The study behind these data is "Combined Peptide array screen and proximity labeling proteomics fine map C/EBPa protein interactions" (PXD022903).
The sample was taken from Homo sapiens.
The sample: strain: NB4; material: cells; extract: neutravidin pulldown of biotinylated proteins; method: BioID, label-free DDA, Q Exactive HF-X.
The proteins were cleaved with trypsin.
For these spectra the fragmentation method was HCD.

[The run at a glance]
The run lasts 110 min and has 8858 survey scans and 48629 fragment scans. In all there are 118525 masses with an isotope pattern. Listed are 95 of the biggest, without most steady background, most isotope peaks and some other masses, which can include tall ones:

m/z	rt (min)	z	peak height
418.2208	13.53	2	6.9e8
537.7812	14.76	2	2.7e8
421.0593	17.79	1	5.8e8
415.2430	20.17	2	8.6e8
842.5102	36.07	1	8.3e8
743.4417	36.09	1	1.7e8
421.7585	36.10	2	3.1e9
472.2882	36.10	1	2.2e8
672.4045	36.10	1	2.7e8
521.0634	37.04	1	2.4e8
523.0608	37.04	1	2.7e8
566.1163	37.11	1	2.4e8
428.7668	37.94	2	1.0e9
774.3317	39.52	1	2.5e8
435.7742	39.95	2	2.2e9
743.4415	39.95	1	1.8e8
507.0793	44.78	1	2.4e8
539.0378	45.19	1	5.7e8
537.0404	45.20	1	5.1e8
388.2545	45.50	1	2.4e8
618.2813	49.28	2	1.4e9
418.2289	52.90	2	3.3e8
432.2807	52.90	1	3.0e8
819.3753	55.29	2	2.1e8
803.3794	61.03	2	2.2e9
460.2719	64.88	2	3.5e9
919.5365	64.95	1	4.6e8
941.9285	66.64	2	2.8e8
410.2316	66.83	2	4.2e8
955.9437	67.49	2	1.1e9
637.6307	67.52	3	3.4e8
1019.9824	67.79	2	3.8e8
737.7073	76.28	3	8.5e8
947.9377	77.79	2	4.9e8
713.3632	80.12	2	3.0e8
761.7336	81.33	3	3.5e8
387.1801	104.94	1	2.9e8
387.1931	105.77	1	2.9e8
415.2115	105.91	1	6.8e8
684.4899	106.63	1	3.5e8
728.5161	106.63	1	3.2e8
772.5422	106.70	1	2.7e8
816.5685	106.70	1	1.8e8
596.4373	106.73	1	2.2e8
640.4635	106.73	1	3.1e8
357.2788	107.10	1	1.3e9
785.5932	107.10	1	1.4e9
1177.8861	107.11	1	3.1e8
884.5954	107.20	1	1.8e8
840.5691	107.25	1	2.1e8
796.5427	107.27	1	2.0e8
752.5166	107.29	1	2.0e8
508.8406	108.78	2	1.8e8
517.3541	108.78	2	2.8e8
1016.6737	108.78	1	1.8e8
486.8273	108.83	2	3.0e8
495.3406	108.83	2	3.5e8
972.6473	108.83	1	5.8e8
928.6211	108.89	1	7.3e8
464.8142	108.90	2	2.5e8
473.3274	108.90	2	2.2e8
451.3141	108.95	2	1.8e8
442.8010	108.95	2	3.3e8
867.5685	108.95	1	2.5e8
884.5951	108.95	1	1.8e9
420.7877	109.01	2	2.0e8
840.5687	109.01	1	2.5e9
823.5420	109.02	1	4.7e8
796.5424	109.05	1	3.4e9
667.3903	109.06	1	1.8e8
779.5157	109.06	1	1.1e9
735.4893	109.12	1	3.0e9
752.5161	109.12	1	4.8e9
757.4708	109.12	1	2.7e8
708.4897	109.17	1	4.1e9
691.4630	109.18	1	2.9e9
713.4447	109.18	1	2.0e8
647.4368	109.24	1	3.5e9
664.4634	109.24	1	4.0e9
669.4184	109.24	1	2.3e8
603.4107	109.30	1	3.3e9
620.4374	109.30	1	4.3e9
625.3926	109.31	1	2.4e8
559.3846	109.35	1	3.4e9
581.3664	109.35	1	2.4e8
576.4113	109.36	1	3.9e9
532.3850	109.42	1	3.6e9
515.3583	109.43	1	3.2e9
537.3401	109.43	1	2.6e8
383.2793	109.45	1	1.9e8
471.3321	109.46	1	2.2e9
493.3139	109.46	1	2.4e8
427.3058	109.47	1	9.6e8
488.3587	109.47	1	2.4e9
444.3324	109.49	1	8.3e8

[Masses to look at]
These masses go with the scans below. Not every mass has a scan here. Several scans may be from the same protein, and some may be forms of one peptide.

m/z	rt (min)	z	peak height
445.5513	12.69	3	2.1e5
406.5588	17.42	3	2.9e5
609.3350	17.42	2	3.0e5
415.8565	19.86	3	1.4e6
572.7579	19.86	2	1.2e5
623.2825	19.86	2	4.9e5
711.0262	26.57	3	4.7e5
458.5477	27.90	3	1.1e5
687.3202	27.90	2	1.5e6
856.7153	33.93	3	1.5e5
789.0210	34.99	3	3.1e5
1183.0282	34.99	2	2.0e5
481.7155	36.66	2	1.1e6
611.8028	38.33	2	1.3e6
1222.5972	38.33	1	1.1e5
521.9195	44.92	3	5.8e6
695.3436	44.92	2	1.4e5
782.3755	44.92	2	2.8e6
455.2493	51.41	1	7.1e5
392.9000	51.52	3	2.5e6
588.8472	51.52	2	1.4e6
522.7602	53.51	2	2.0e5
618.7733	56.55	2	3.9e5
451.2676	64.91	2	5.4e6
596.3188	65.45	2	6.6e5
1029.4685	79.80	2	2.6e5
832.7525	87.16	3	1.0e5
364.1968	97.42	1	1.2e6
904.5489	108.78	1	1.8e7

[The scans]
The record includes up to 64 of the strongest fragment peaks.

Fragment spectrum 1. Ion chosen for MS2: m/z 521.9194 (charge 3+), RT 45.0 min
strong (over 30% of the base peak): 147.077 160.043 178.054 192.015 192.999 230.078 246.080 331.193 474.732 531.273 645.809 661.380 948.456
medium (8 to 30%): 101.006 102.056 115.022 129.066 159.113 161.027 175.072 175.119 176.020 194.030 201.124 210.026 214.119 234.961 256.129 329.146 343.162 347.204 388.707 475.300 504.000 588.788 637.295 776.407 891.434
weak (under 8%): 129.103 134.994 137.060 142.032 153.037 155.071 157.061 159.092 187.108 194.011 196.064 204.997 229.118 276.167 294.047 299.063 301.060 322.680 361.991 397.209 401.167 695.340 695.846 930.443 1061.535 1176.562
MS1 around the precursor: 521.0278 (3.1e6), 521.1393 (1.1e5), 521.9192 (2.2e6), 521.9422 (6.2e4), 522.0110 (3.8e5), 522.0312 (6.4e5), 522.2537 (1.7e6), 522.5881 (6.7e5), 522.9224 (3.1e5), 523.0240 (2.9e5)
Candidate peptides:
1. SSVNDIGDDWKATR, 0.99
Source protein: Avidin (AVD, P02701, Gallus gallus), a common contaminant
Peak labels: a2 (147.077), b2-H2O (157.061), immonium W (159.092), int. SV-CO (159.113), b2 (175.072), y1 (175.119), int. SV (187.108), int. DI-CO (201.124), int. VN (214.119), int. DI (229.118), int. ND (230.078), b3-H2O (256.129), y2 (276.167), y5-NH3^2+ (322.680), int. VND (329.146), y5^2+ (331.193), int. NDI (343.162), y3 (347.204), y6^2+ (388.707), int. DIGD (401.167), y8^2+ (474.732), y4 (475.300), y9^2+ (531.273), y10^2+ (588.788), y11-NH3^2+ (637.295), y11^2+ (645.809), y5 (661.380), y12^2+ (695.340), y12^2+ 13C (695.846), y6 (776.407), y7 (891.434), y8-H2O (930.443), y8 (948.456), y9 (1061.535), y10 (1176.562)

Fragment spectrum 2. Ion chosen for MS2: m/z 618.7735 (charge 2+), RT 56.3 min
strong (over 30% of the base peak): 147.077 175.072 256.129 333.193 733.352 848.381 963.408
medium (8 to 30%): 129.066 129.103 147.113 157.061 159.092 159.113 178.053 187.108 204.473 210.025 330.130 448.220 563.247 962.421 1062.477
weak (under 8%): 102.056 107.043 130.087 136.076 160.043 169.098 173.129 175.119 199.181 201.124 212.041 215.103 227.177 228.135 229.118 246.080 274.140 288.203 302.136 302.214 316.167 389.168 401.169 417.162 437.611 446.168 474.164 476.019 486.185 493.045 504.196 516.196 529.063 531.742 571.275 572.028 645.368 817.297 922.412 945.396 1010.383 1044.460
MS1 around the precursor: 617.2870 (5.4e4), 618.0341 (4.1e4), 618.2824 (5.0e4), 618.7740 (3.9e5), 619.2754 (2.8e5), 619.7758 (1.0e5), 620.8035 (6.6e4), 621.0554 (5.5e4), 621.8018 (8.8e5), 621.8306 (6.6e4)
Candidate peptides:
1. SSVN[Deamidated]DIGDDWK, 0.99
Source protein: Avidin (AVD, P02701, Gallus gallus), a common contaminant
Peak labels: y1-H2O (129.103), y1-NH3 (130.087), a2 (147.077), y1 (147.113), b2-H2O (157.061), immonium W (159.092), int. SV-CO (159.113), int. SV-H2O (169.098), b2 (175.072), int. SV (187.108), int. DI-CO (201.124), int. VN[Deamidated] (215.103), int. DI (229.118), b3-H2O (256.129), b3 (274.140), int. SVN[Deamidated] (302.136), y2-NH3 (316.167), int. VN[Deamidated]D (330.130), y2 (333.193), b4 (389.168), int. N[Deamidated]DIG (401.169), int. SVN[Deamidated]D (417.162), y3 (448.220), int. GDDW (474.164), b5-H2O (486.185), b5 (504.196), y9^2+ (531.742), y4 (563.247), y6 (733.352), y7 (848.381), y8-H2O (945.396), y8 (963.408), y9-H2O (1044.460), y9 (1062.477)

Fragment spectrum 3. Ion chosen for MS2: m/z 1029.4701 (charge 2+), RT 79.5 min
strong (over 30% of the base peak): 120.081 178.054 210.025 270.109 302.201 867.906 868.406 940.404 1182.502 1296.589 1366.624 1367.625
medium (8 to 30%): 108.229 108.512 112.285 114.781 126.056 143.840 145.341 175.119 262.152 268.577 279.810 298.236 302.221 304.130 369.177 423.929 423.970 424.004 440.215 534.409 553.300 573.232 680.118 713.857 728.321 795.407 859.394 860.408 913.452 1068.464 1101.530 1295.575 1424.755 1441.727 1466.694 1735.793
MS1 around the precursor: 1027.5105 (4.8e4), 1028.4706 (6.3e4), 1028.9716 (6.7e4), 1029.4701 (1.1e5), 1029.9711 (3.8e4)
Candidate peptides:
1. SSFPGDVALNQPDMC[Carbamidomethyl]VYR with an M+2 precursor, 0.90
Source protein: Homeobox protein Hox-D13 (HOXD13, P35453)
Peak labels: immonium F (120.081), y1 (175.119), int. PGD (270.109), b3-H2O (304.130), int. PGDV (369.177), int. PGDVA (440.215), int. PGDVAL (553.300), b6-H2O (573.232), y5 (728.321), y15-NH3^2+ (859.394), y15^2+ (867.906), y15^2+ 13C (868.406), y7 (940.404), y8 (1068.464), y9 (1182.502), y10 (1295.575), y10 13C (1296.589), y11 (1366.624), y11 13C (1367.625)

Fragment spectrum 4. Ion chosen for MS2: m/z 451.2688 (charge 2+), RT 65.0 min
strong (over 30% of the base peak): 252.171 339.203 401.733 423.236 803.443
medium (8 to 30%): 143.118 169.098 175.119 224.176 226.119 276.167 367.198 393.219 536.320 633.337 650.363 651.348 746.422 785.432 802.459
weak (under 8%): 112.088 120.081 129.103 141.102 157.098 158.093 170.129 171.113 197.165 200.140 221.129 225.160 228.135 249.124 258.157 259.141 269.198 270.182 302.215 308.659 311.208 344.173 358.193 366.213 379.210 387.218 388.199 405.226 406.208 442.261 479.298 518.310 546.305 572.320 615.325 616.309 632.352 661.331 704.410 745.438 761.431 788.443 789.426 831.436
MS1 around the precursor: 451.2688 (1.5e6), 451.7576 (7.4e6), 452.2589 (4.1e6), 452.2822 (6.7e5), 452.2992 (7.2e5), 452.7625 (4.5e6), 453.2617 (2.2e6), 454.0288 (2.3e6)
Candidate peptides: no reliable match

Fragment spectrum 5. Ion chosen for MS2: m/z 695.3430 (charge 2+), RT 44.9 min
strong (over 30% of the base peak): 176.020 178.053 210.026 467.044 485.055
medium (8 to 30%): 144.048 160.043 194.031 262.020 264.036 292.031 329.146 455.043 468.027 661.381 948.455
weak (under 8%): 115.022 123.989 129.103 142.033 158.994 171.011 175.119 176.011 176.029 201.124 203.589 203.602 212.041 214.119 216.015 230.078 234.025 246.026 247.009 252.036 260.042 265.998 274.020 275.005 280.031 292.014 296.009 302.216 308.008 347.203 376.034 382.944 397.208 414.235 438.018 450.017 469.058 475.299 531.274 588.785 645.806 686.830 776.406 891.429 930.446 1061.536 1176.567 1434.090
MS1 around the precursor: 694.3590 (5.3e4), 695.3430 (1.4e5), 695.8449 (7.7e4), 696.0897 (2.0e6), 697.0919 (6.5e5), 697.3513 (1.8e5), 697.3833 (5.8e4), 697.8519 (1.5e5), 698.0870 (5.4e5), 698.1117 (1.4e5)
Against scan 1, this peptide measures about 174.06 Da lighter. The two peak together, so the shorter may have broken off the longer in the ion source. The peaks in common include scan 1's y6, y7, y8, y9, y9^2+, y10, y10^2+ and y11^2+.
Candidate peptides:
1. VNDIGDDWKATR, 0.90
Source protein: Avidin (AVD, P02701, Gallus gallus), a common contaminant
Peak labels: y1 (175.119), b2 (214.119), b3 (329.146), y3 (347.203), y4 (475.299), y9^2+ (531.274), y10^2+ (588.785), y11^2+ (645.806), y5 (661.381), parent-NH3^2+ (686.830), y6 (776.406), y7 (891.429), y8-H2O (930.446), y8 (948.455), y9 (1061.536), y10 (1176.567)

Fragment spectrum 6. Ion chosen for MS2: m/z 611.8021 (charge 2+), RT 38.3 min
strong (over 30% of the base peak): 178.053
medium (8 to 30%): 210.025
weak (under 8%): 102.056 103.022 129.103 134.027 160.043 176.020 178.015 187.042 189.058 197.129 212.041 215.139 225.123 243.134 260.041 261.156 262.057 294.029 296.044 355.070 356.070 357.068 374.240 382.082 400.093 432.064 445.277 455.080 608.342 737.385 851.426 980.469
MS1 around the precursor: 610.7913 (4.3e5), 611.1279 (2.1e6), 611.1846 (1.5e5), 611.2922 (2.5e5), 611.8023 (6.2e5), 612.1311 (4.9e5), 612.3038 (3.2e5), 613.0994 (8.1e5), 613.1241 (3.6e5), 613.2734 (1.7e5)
Candidate peptides:
1. ELENEYAINK, 0.90
Source protein: Homeobox protein Hox-D13 (HOXD13, P35453)
Peak labels: a1 (102.056), y1-H2O (129.103), a2 (215.139), b2-H2O (225.123), b2 (243.134), y2 (261.156), y3 (374.240), y4 (445.277), y5 (608.342), y6 (737.385), y7 (851.426), y8 (980.469)

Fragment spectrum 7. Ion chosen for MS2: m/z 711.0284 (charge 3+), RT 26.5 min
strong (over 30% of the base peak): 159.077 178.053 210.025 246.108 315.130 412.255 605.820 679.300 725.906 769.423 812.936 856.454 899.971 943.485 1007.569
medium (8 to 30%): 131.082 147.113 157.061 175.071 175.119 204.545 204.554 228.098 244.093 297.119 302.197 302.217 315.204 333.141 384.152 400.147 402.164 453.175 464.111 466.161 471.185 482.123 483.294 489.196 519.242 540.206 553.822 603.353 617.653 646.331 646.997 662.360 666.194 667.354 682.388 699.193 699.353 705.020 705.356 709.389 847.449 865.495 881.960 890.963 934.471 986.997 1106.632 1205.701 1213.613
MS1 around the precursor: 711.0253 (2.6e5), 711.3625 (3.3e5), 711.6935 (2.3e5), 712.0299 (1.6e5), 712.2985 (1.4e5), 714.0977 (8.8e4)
Candidate peptides:
1. TGSSSSSSSSAVVAARPEAPPAK, 0.99
Source protein: Homeobox protein Hox-D13 (HOXD13, P35453)
Peak labels: a2 (131.082), y1 (147.113), int. SS-H2O (157.061), b2 (159.077), int. SS (175.071), b3-H2O (228.098), b3 (246.108), b4-H2O (315.130), y3 (315.204), b4 (333.141), b5-H2O (402.164), y4 (412.255), y5 (483.294), b6-H2O (489.196), y11^2+ (553.822), y12^2+ (603.353), y14^2+ (682.388), parent-H2O^3+ (705.020), parent-NH3^3+ (705.356), y7 (709.389), y15^2+ (725.906), y16^2+ (769.423), y17^2+ (812.936), y18-H2O^2+ (847.449), y18^2+ (856.454), y8 (865.495), y19-H2O^2+ (890.963), y19^2+ (899.971), y20-H2O^2+ (934.471), y20^2+ (943.485), y21^2+ (986.997), y10 (1007.569), y11 (1106.632), y12 (1205.701)

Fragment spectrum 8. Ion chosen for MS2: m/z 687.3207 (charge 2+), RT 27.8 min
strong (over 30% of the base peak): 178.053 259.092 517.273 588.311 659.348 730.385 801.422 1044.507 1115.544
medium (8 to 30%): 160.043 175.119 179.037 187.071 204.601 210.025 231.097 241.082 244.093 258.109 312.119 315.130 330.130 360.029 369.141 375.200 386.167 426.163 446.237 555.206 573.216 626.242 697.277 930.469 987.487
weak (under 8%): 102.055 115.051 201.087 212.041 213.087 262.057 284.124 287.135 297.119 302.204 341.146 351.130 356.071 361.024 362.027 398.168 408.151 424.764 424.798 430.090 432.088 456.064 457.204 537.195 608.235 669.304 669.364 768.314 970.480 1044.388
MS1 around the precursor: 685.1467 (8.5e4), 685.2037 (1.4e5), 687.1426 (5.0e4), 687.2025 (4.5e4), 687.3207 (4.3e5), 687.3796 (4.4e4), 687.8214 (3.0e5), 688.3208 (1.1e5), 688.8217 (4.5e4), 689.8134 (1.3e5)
Candidate peptides:
1. EEAGGEAAAAAAAER, 0.99
Source protein: AT-rich interactive domain-containing protein 1A (ARID1A, O14497)
Peak labels: a1 (102.055), int. GG (115.051), y1 (175.119), int. GE (187.071), int. EA (201.087), a2 (231.097), b2-H2O (241.082), int. GGE (244.093), int. EAG (258.109), b2 (259.092), y2-NH3 (287.135), b3-H2O (312.119), int. EAGG (315.130), b3 (330.130), b4-H2O (369.141), y3 (375.200), b5-H2O (426.163), y4 (446.237), y5 (517.273), b6-H2O (555.206), b6 (573.216), y6 (588.311), b7-H2O (626.242), y7 (659.348), b8-H2O (697.277), y8 (730.385), b9-H2O (768.314), y9 (801.422), y10 (930.469), y11 (987.487), y12 (1044.507), y13 (1115.544)

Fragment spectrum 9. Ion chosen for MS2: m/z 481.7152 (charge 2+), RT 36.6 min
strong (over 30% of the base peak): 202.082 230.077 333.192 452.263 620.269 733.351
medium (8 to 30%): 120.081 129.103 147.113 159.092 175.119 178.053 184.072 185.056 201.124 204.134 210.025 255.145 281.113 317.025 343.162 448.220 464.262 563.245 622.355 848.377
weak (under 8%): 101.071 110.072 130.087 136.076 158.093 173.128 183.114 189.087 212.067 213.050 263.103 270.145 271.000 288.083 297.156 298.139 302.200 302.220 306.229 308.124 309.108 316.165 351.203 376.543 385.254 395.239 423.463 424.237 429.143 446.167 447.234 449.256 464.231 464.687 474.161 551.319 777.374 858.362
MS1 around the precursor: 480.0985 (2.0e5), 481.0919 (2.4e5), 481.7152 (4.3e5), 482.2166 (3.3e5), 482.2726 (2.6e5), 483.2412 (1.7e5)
Against scan 2, the neutral mass is about 274.12 Da lighter. Recurring here: scan 2's y1, y2, y3, y4, y6 and y7. Shifted by that mass: scan 2's b5 to 230.077 (b2 here).
Candidate peptides:
1. NDIGDDWK, 0.99
Source protein: Avidin (AVD, P02701, Gallus gallus), a common contaminant
Peak labels: y1-H2O (129.103), y1-NH3 (130.087), y1 (147.113), immonium W (159.092), a2 (202.082), b2-H2O (212.067), b2-NH3 (213.050), b2 (230.077), int. GDD (288.083), y2-NH3 (316.165), y2 (333.192), b3 (343.162), y3 (448.220), int. GDDW (474.161), y4 (563.245), y5 (620.269), y6 (733.351), y7 (848.377)

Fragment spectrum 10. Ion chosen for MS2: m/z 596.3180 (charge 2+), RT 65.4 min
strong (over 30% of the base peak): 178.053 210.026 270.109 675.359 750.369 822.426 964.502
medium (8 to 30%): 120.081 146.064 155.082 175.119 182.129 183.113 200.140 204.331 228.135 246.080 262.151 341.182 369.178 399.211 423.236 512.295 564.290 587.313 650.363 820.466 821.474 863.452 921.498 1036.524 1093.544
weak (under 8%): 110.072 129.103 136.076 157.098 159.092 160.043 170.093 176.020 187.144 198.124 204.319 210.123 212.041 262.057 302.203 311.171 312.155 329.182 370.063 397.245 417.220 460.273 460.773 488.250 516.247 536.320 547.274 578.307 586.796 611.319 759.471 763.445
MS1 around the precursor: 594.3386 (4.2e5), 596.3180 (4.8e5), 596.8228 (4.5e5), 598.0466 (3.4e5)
Candidate peptides:
1. QVTIWFQNR, 0.99
Source protein: Homeobox protein Hox-D13 (HOXD13, P35453) (or a close relative)
Peak labels: immonium F (120.081), immonium W (159.092), y1 (175.119), a2 (200.140), b2-H2O (210.123), b2 (228.135), b3-H2O (311.171), b3-NH3 (312.155), b3 (329.182), y3-H2O (399.211), y3 (417.220), y4 (564.290), parent-H2O^2+ (587.313), b5-NH3 (611.319), y5 (750.369), y6 (863.452), y7 (964.502)

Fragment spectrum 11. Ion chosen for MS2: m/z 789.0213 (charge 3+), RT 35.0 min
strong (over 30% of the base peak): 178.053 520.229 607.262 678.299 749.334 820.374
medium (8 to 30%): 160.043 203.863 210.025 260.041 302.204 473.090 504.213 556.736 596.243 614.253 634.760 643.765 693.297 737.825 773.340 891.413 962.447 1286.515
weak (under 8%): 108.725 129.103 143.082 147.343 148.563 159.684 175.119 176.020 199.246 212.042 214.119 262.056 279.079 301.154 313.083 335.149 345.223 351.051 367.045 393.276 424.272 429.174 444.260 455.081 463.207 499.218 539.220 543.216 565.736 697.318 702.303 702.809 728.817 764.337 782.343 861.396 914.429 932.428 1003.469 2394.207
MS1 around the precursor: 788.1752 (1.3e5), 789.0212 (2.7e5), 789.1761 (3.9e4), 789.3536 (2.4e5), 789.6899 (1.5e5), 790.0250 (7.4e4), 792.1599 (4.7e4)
Candidate peptides:
1. ADGGGAGGAPASSSSSSVAAAAASGQC[Carbamidomethyl]R, 0.99
Source protein: Homeobox protein Hox-D13 (HOXD13, P35453)
Peak labels: int. AA (143.082), y1 (175.119), int. AAA (214.119), int. AAAS (301.154), y2 (335.149), b6 (429.174), y3 (463.207), y4 (520.229), b8 (543.216), b9-H2O (596.243), y5 (607.262), b9 (614.253), y6 (678.299), b10-H2O (693.297), y7 (749.334), b11-H2O (764.337), b11 (782.343), y8 (820.374), y9 (891.413), y10 (962.447), b17-H2O (1286.515)

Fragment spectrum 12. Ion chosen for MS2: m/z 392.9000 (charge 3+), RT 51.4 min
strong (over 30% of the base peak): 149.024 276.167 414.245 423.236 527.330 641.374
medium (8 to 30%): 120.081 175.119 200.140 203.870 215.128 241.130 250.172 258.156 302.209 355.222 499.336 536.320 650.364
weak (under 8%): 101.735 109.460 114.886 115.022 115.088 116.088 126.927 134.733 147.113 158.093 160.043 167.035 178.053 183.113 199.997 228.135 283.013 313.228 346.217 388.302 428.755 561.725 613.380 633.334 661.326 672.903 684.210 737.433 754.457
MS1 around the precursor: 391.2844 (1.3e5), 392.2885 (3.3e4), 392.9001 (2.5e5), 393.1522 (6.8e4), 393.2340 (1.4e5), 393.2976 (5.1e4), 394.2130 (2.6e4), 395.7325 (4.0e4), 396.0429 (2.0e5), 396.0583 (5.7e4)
Candidate peptides:
1. TRVGINIFTR, 0.99
Source protein: Avidin (AVD, P02701, Gallus gallus), a common contaminant
Peak labels: immonium F (120.081), y1-NH3 (158.093), y1 (175.119), int. IN-CO (200.140), int. IN (228.135), b2-NH3 (241.130), b2 (258.156), y2 (276.167), b4 (414.245), y3 (423.236), a5 (499.336), b5 (527.330), y4 (536.320), a6 (613.380), y5-NH3 (633.334), b6 (641.374), y5 (650.364), b7-NH3 (737.433), b7 (754.457)

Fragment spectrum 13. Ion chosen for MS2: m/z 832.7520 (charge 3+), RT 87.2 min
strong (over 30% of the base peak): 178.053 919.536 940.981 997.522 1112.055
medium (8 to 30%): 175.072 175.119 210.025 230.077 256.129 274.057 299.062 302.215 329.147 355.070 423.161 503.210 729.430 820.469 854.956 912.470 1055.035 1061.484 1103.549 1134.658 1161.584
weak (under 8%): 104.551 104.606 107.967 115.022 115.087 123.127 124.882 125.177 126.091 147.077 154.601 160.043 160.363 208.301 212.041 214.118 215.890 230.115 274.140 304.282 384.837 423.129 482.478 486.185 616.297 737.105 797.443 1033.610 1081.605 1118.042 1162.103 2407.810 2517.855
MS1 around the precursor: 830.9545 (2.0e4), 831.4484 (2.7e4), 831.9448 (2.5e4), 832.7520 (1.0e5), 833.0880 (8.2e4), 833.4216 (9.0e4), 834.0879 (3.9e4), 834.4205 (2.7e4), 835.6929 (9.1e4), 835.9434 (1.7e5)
Relative to scan 1, this peptide measures about 932.50 Da heavier. Recurring here: that scan's b2 and y1. Moved by the same mass, divided by the ion's charge: that scan's y5^2+ to 797.443 (y13^2+ here), y6^2+ to 854.956 (y14^2+ here), y8^2+ to 940.981 (y16^2+ here), y9^2+ to 997.522 (y17^2+ here), y10^2+ to 1055.035 (y18^2+ here).
Candidate peptides:
1. SSVNDIGDDW[Dioxidation]KATRVGINIFTR, 0.85
2. other, 0.15
Source protein: Avidin (AVD, P02701, Gallus gallus), a common contaminant
Peak labels: a2 (147.077), b2 (175.072), y1 (175.119), int. VN (214.118), int. ND (230.077), b3-H2O (256.129), b3 (274.140), int. VND (329.147), b5-NH3 (486.185), b5 (503.210), b6 (616.297), y13^2+ (797.443), y7 (820.469), y14^2+ (854.956), y15^2+ (912.470), y8 (919.536), y16^2+ (940.981), y17^2+ (997.522), y18^2+ (1055.035), y19-NH3^2+ (1103.549), y19^2+ (1112.055), b21^2+ (1161.584)

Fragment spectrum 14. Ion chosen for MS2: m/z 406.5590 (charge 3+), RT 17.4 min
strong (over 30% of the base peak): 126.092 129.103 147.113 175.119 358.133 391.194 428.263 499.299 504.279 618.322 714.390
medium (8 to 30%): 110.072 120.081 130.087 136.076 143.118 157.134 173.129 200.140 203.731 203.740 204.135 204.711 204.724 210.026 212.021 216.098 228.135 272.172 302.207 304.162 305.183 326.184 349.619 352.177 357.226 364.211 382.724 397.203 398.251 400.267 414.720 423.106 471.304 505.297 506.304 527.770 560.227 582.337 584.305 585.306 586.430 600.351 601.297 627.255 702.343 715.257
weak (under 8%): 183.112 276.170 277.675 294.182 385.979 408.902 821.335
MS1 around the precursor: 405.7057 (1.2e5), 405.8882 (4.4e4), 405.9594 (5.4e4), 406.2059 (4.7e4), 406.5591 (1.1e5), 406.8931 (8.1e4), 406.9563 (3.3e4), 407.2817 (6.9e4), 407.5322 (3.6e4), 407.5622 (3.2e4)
Candidate peptides:
1. RISAATNLSER, 0.99
Source protein: Homeobox protein Hox-D13 (HOXD13, P35453)
Peak labels: y1 (175.119), y2 (304.162), b3 (357.226), y3 (391.194), a4 (400.267), b4 (428.263), a5 (471.304), b5 (499.299), y4 (504.279), b6-H2O (582.337), b6 (600.351), y5-NH3 (601.297), y5 (618.322), y6-NH3 (702.343), b7 (714.390)

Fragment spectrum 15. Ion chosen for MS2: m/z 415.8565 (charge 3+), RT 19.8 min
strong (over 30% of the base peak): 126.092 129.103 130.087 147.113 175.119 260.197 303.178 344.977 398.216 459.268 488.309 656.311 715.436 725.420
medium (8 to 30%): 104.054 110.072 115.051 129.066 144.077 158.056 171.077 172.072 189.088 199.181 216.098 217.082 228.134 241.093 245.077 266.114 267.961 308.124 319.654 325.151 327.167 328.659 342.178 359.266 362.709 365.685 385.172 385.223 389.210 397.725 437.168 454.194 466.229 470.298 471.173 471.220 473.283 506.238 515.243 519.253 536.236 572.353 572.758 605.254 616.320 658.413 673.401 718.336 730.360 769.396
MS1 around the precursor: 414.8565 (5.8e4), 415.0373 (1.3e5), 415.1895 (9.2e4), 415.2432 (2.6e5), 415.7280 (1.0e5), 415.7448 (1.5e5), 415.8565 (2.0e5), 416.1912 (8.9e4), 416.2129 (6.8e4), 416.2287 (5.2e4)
Candidate peptides:
1. TDEMLHTDQR, 0.99
Source protein: AT-rich interactive domain-containing protein 1A (ARID1A, O14497)
Peak labels: immonium M (104.054), immonium H (110.072), y1 (175.119), a2 (189.088), b2 (217.082), y2 (303.178), y5-H2O^2+ (319.654), y5^2+ (328.659), y8-H2O^2+ (506.238), y8^2+ (515.243), y4 (519.253), y9^2+ (572.758), y5 (656.311), y6 (769.396)

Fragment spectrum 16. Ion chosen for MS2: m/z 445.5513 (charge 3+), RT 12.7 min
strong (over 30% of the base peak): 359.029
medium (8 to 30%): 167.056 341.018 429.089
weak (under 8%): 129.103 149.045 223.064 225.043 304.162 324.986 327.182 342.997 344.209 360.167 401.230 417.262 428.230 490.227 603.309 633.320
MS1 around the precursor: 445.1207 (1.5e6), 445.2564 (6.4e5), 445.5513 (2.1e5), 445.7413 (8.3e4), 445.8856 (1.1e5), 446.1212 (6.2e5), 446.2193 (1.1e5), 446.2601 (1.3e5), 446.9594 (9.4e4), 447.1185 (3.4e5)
Candidate peptides:
1. KGTC[Carbamidomethyl]PSTLGEER, 0.90
Source protein: Probable thioesterase PNKD (PNKD, Q8N490)
Peak labels: y2 (304.162), y4 (490.227), y5 (603.309)

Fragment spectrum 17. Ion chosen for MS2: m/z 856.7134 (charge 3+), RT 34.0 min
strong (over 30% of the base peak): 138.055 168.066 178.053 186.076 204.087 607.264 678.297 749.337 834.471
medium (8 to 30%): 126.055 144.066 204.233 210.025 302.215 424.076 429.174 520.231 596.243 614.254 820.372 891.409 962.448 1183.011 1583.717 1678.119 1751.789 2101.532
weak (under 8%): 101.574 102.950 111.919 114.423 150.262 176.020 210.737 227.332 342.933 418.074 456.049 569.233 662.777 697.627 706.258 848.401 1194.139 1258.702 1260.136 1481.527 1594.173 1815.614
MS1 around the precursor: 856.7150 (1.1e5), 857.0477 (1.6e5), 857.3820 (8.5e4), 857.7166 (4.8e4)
Candidate peptides: unknown

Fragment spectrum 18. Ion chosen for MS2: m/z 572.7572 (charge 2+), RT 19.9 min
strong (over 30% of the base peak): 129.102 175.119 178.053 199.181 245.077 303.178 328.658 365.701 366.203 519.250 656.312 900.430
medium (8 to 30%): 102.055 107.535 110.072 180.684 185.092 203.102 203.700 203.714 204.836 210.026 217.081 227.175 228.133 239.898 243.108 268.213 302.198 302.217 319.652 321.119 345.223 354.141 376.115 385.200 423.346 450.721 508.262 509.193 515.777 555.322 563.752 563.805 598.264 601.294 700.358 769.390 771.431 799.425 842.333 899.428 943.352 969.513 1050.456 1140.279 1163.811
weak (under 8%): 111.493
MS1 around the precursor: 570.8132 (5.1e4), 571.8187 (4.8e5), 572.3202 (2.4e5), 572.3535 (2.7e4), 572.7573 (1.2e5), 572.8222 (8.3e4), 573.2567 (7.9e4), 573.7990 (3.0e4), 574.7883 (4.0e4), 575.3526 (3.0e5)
Relative to scan 15, this peptide measures about 101.05 Da lighter. The two peak together, so the shorter may have broken off the longer in the ion source. The peaks in common include that scan's y1, y2, y4, y5, y5^2+ and y6.
Candidate peptides:
1. DEMLHTDQR, 0.99
Source protein: AT-rich interactive domain-containing protein 1A (ARID1A, O14497)
Peak labels: immonium E (102.055), immonium H (110.072), y1 (175.119), a2 (217.081), b2 (245.077), y2 (303.178), y5-H2O^2+ (319.652), y5^2+ (328.658), int. HTD (354.141), b3 (376.115), y6^2+ (385.200), y7^2+ (450.721), y4 (519.250), parent-H2O^2+ (563.752), y5 (656.312), y6 (769.390), b7 (842.333), y7 (900.430)

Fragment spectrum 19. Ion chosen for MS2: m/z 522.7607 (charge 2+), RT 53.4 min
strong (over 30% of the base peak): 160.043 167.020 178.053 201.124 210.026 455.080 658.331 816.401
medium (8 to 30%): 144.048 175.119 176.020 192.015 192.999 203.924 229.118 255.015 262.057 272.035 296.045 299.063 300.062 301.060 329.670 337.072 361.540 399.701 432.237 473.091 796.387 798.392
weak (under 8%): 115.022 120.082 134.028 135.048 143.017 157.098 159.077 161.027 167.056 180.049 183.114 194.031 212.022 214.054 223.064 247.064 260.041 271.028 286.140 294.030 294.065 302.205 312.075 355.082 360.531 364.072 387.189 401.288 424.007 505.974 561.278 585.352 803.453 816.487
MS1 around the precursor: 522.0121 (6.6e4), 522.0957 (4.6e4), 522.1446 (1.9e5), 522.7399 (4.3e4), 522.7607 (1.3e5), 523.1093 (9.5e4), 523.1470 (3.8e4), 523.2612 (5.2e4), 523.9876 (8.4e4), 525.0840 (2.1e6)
Candidate peptides:
1. DIGTPEAWR, 0.99
Source protein: AT-rich interactive domain-containing protein 1A (ARID1A, O14497)
Peak labels: y1 (175.119), a2 (201.124), b2 (229.118), b3 (286.140), y5^2+ (329.670), b4 (387.189), y7-H2O^2+ (399.701), y3 (432.237), y4 (561.278), y5 (658.331), y7-H2O (798.392), y7 (816.401)

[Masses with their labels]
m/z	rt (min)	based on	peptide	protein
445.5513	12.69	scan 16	KGTC[Carbamidomethyl]PSTLGEER	PNKD
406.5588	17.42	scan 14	RISAATNLSER	HOXD13
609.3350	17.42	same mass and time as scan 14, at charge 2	RISAATNLSER	HOXD13
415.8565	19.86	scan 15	TDEMLHTDQR	ARID1A
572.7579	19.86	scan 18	DEMLHTDQR	ARID1A
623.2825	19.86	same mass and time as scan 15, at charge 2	TDEMLHTDQR	ARID1A
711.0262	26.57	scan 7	TGSSSSSSSSAVVAARPEAPPAK	HOXD13
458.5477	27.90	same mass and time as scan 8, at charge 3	EEAGGEAAAAAAAER	ARID1A
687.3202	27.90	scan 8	EEAGGEAAAAAAAER	ARID1A
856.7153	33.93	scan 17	unknown	-
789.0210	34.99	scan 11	ADGGGAGGAPASSSSSSVAAAAASGQC[Carbamidomethyl]R	HOXD13
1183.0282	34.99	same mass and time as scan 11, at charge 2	ADGGGAGGAPASSSSSSVAAAAASGQC[Carbamidomethyl]R	HOXD13
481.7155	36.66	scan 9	NDIGDDWK	AVD of Gallus gallus, a contaminant
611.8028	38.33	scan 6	ELENEYAINK	HOXD13
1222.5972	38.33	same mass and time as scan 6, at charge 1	ELENEYAINK	HOXD13
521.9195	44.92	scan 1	SSVNDIGDDWKATR	AVD of Gallus gallus, a contaminant
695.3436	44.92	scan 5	VNDIGDDWKATR	AVD of Gallus gallus, a contaminant
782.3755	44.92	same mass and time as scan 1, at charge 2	SSVNDIGDDWKATR	AVD of Gallus gallus, a contaminant
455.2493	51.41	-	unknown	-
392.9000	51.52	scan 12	TRVGINIFTR	AVD of Gallus gallus, a contaminant
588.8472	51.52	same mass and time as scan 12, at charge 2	TRVGINIFTR	AVD of Gallus gallus, a contaminant
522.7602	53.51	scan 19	DIGTPEAWR	ARID1A
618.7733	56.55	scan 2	SSVN[Deamidated]DIGDDWK	AVD of Gallus gallus, a contaminant
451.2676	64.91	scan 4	unknown	-
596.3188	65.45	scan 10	QVTIWFQNR	HOXD13 (or a close relative)
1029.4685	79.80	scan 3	SSFPGDVALNQPDMC[Carbamidomethyl]VYR with an M+2 precursor	HOXD13
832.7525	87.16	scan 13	SSVNDIGDDW[Dioxidation]KATRVGINIFTR	AVD of Gallus gallus, a contaminant
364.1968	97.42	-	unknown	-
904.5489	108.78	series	likely an ethoxylated polymer, in a series with steps of C2H4O	-

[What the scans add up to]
- Scans 1, 2, 5, 9, 12 and 13: 6 peptides of Avidin (AVD, P02701, Gallus gallus), a common contaminant. These scans cover residues 125-146 of its 152 residues.
- Scans 3, 6, 7, 10, 11 and 14: 6 peptides of Homeobox protein Hox-D13 (HOXD13, P35453). These scans cover residues 14-41, 83-105, 257-274, 290-299 and 308-327 of its 343 residues. 1 of the peptides could also come from a close relative.
- Scans 8, 15, 18 and 19: 4 peptides of AT-rich interactive domain-containing protein 1A (ARID1A, O14497). These scans cover residues 33-47, 1529-1538 and 1663-1671 of its 2285 residues.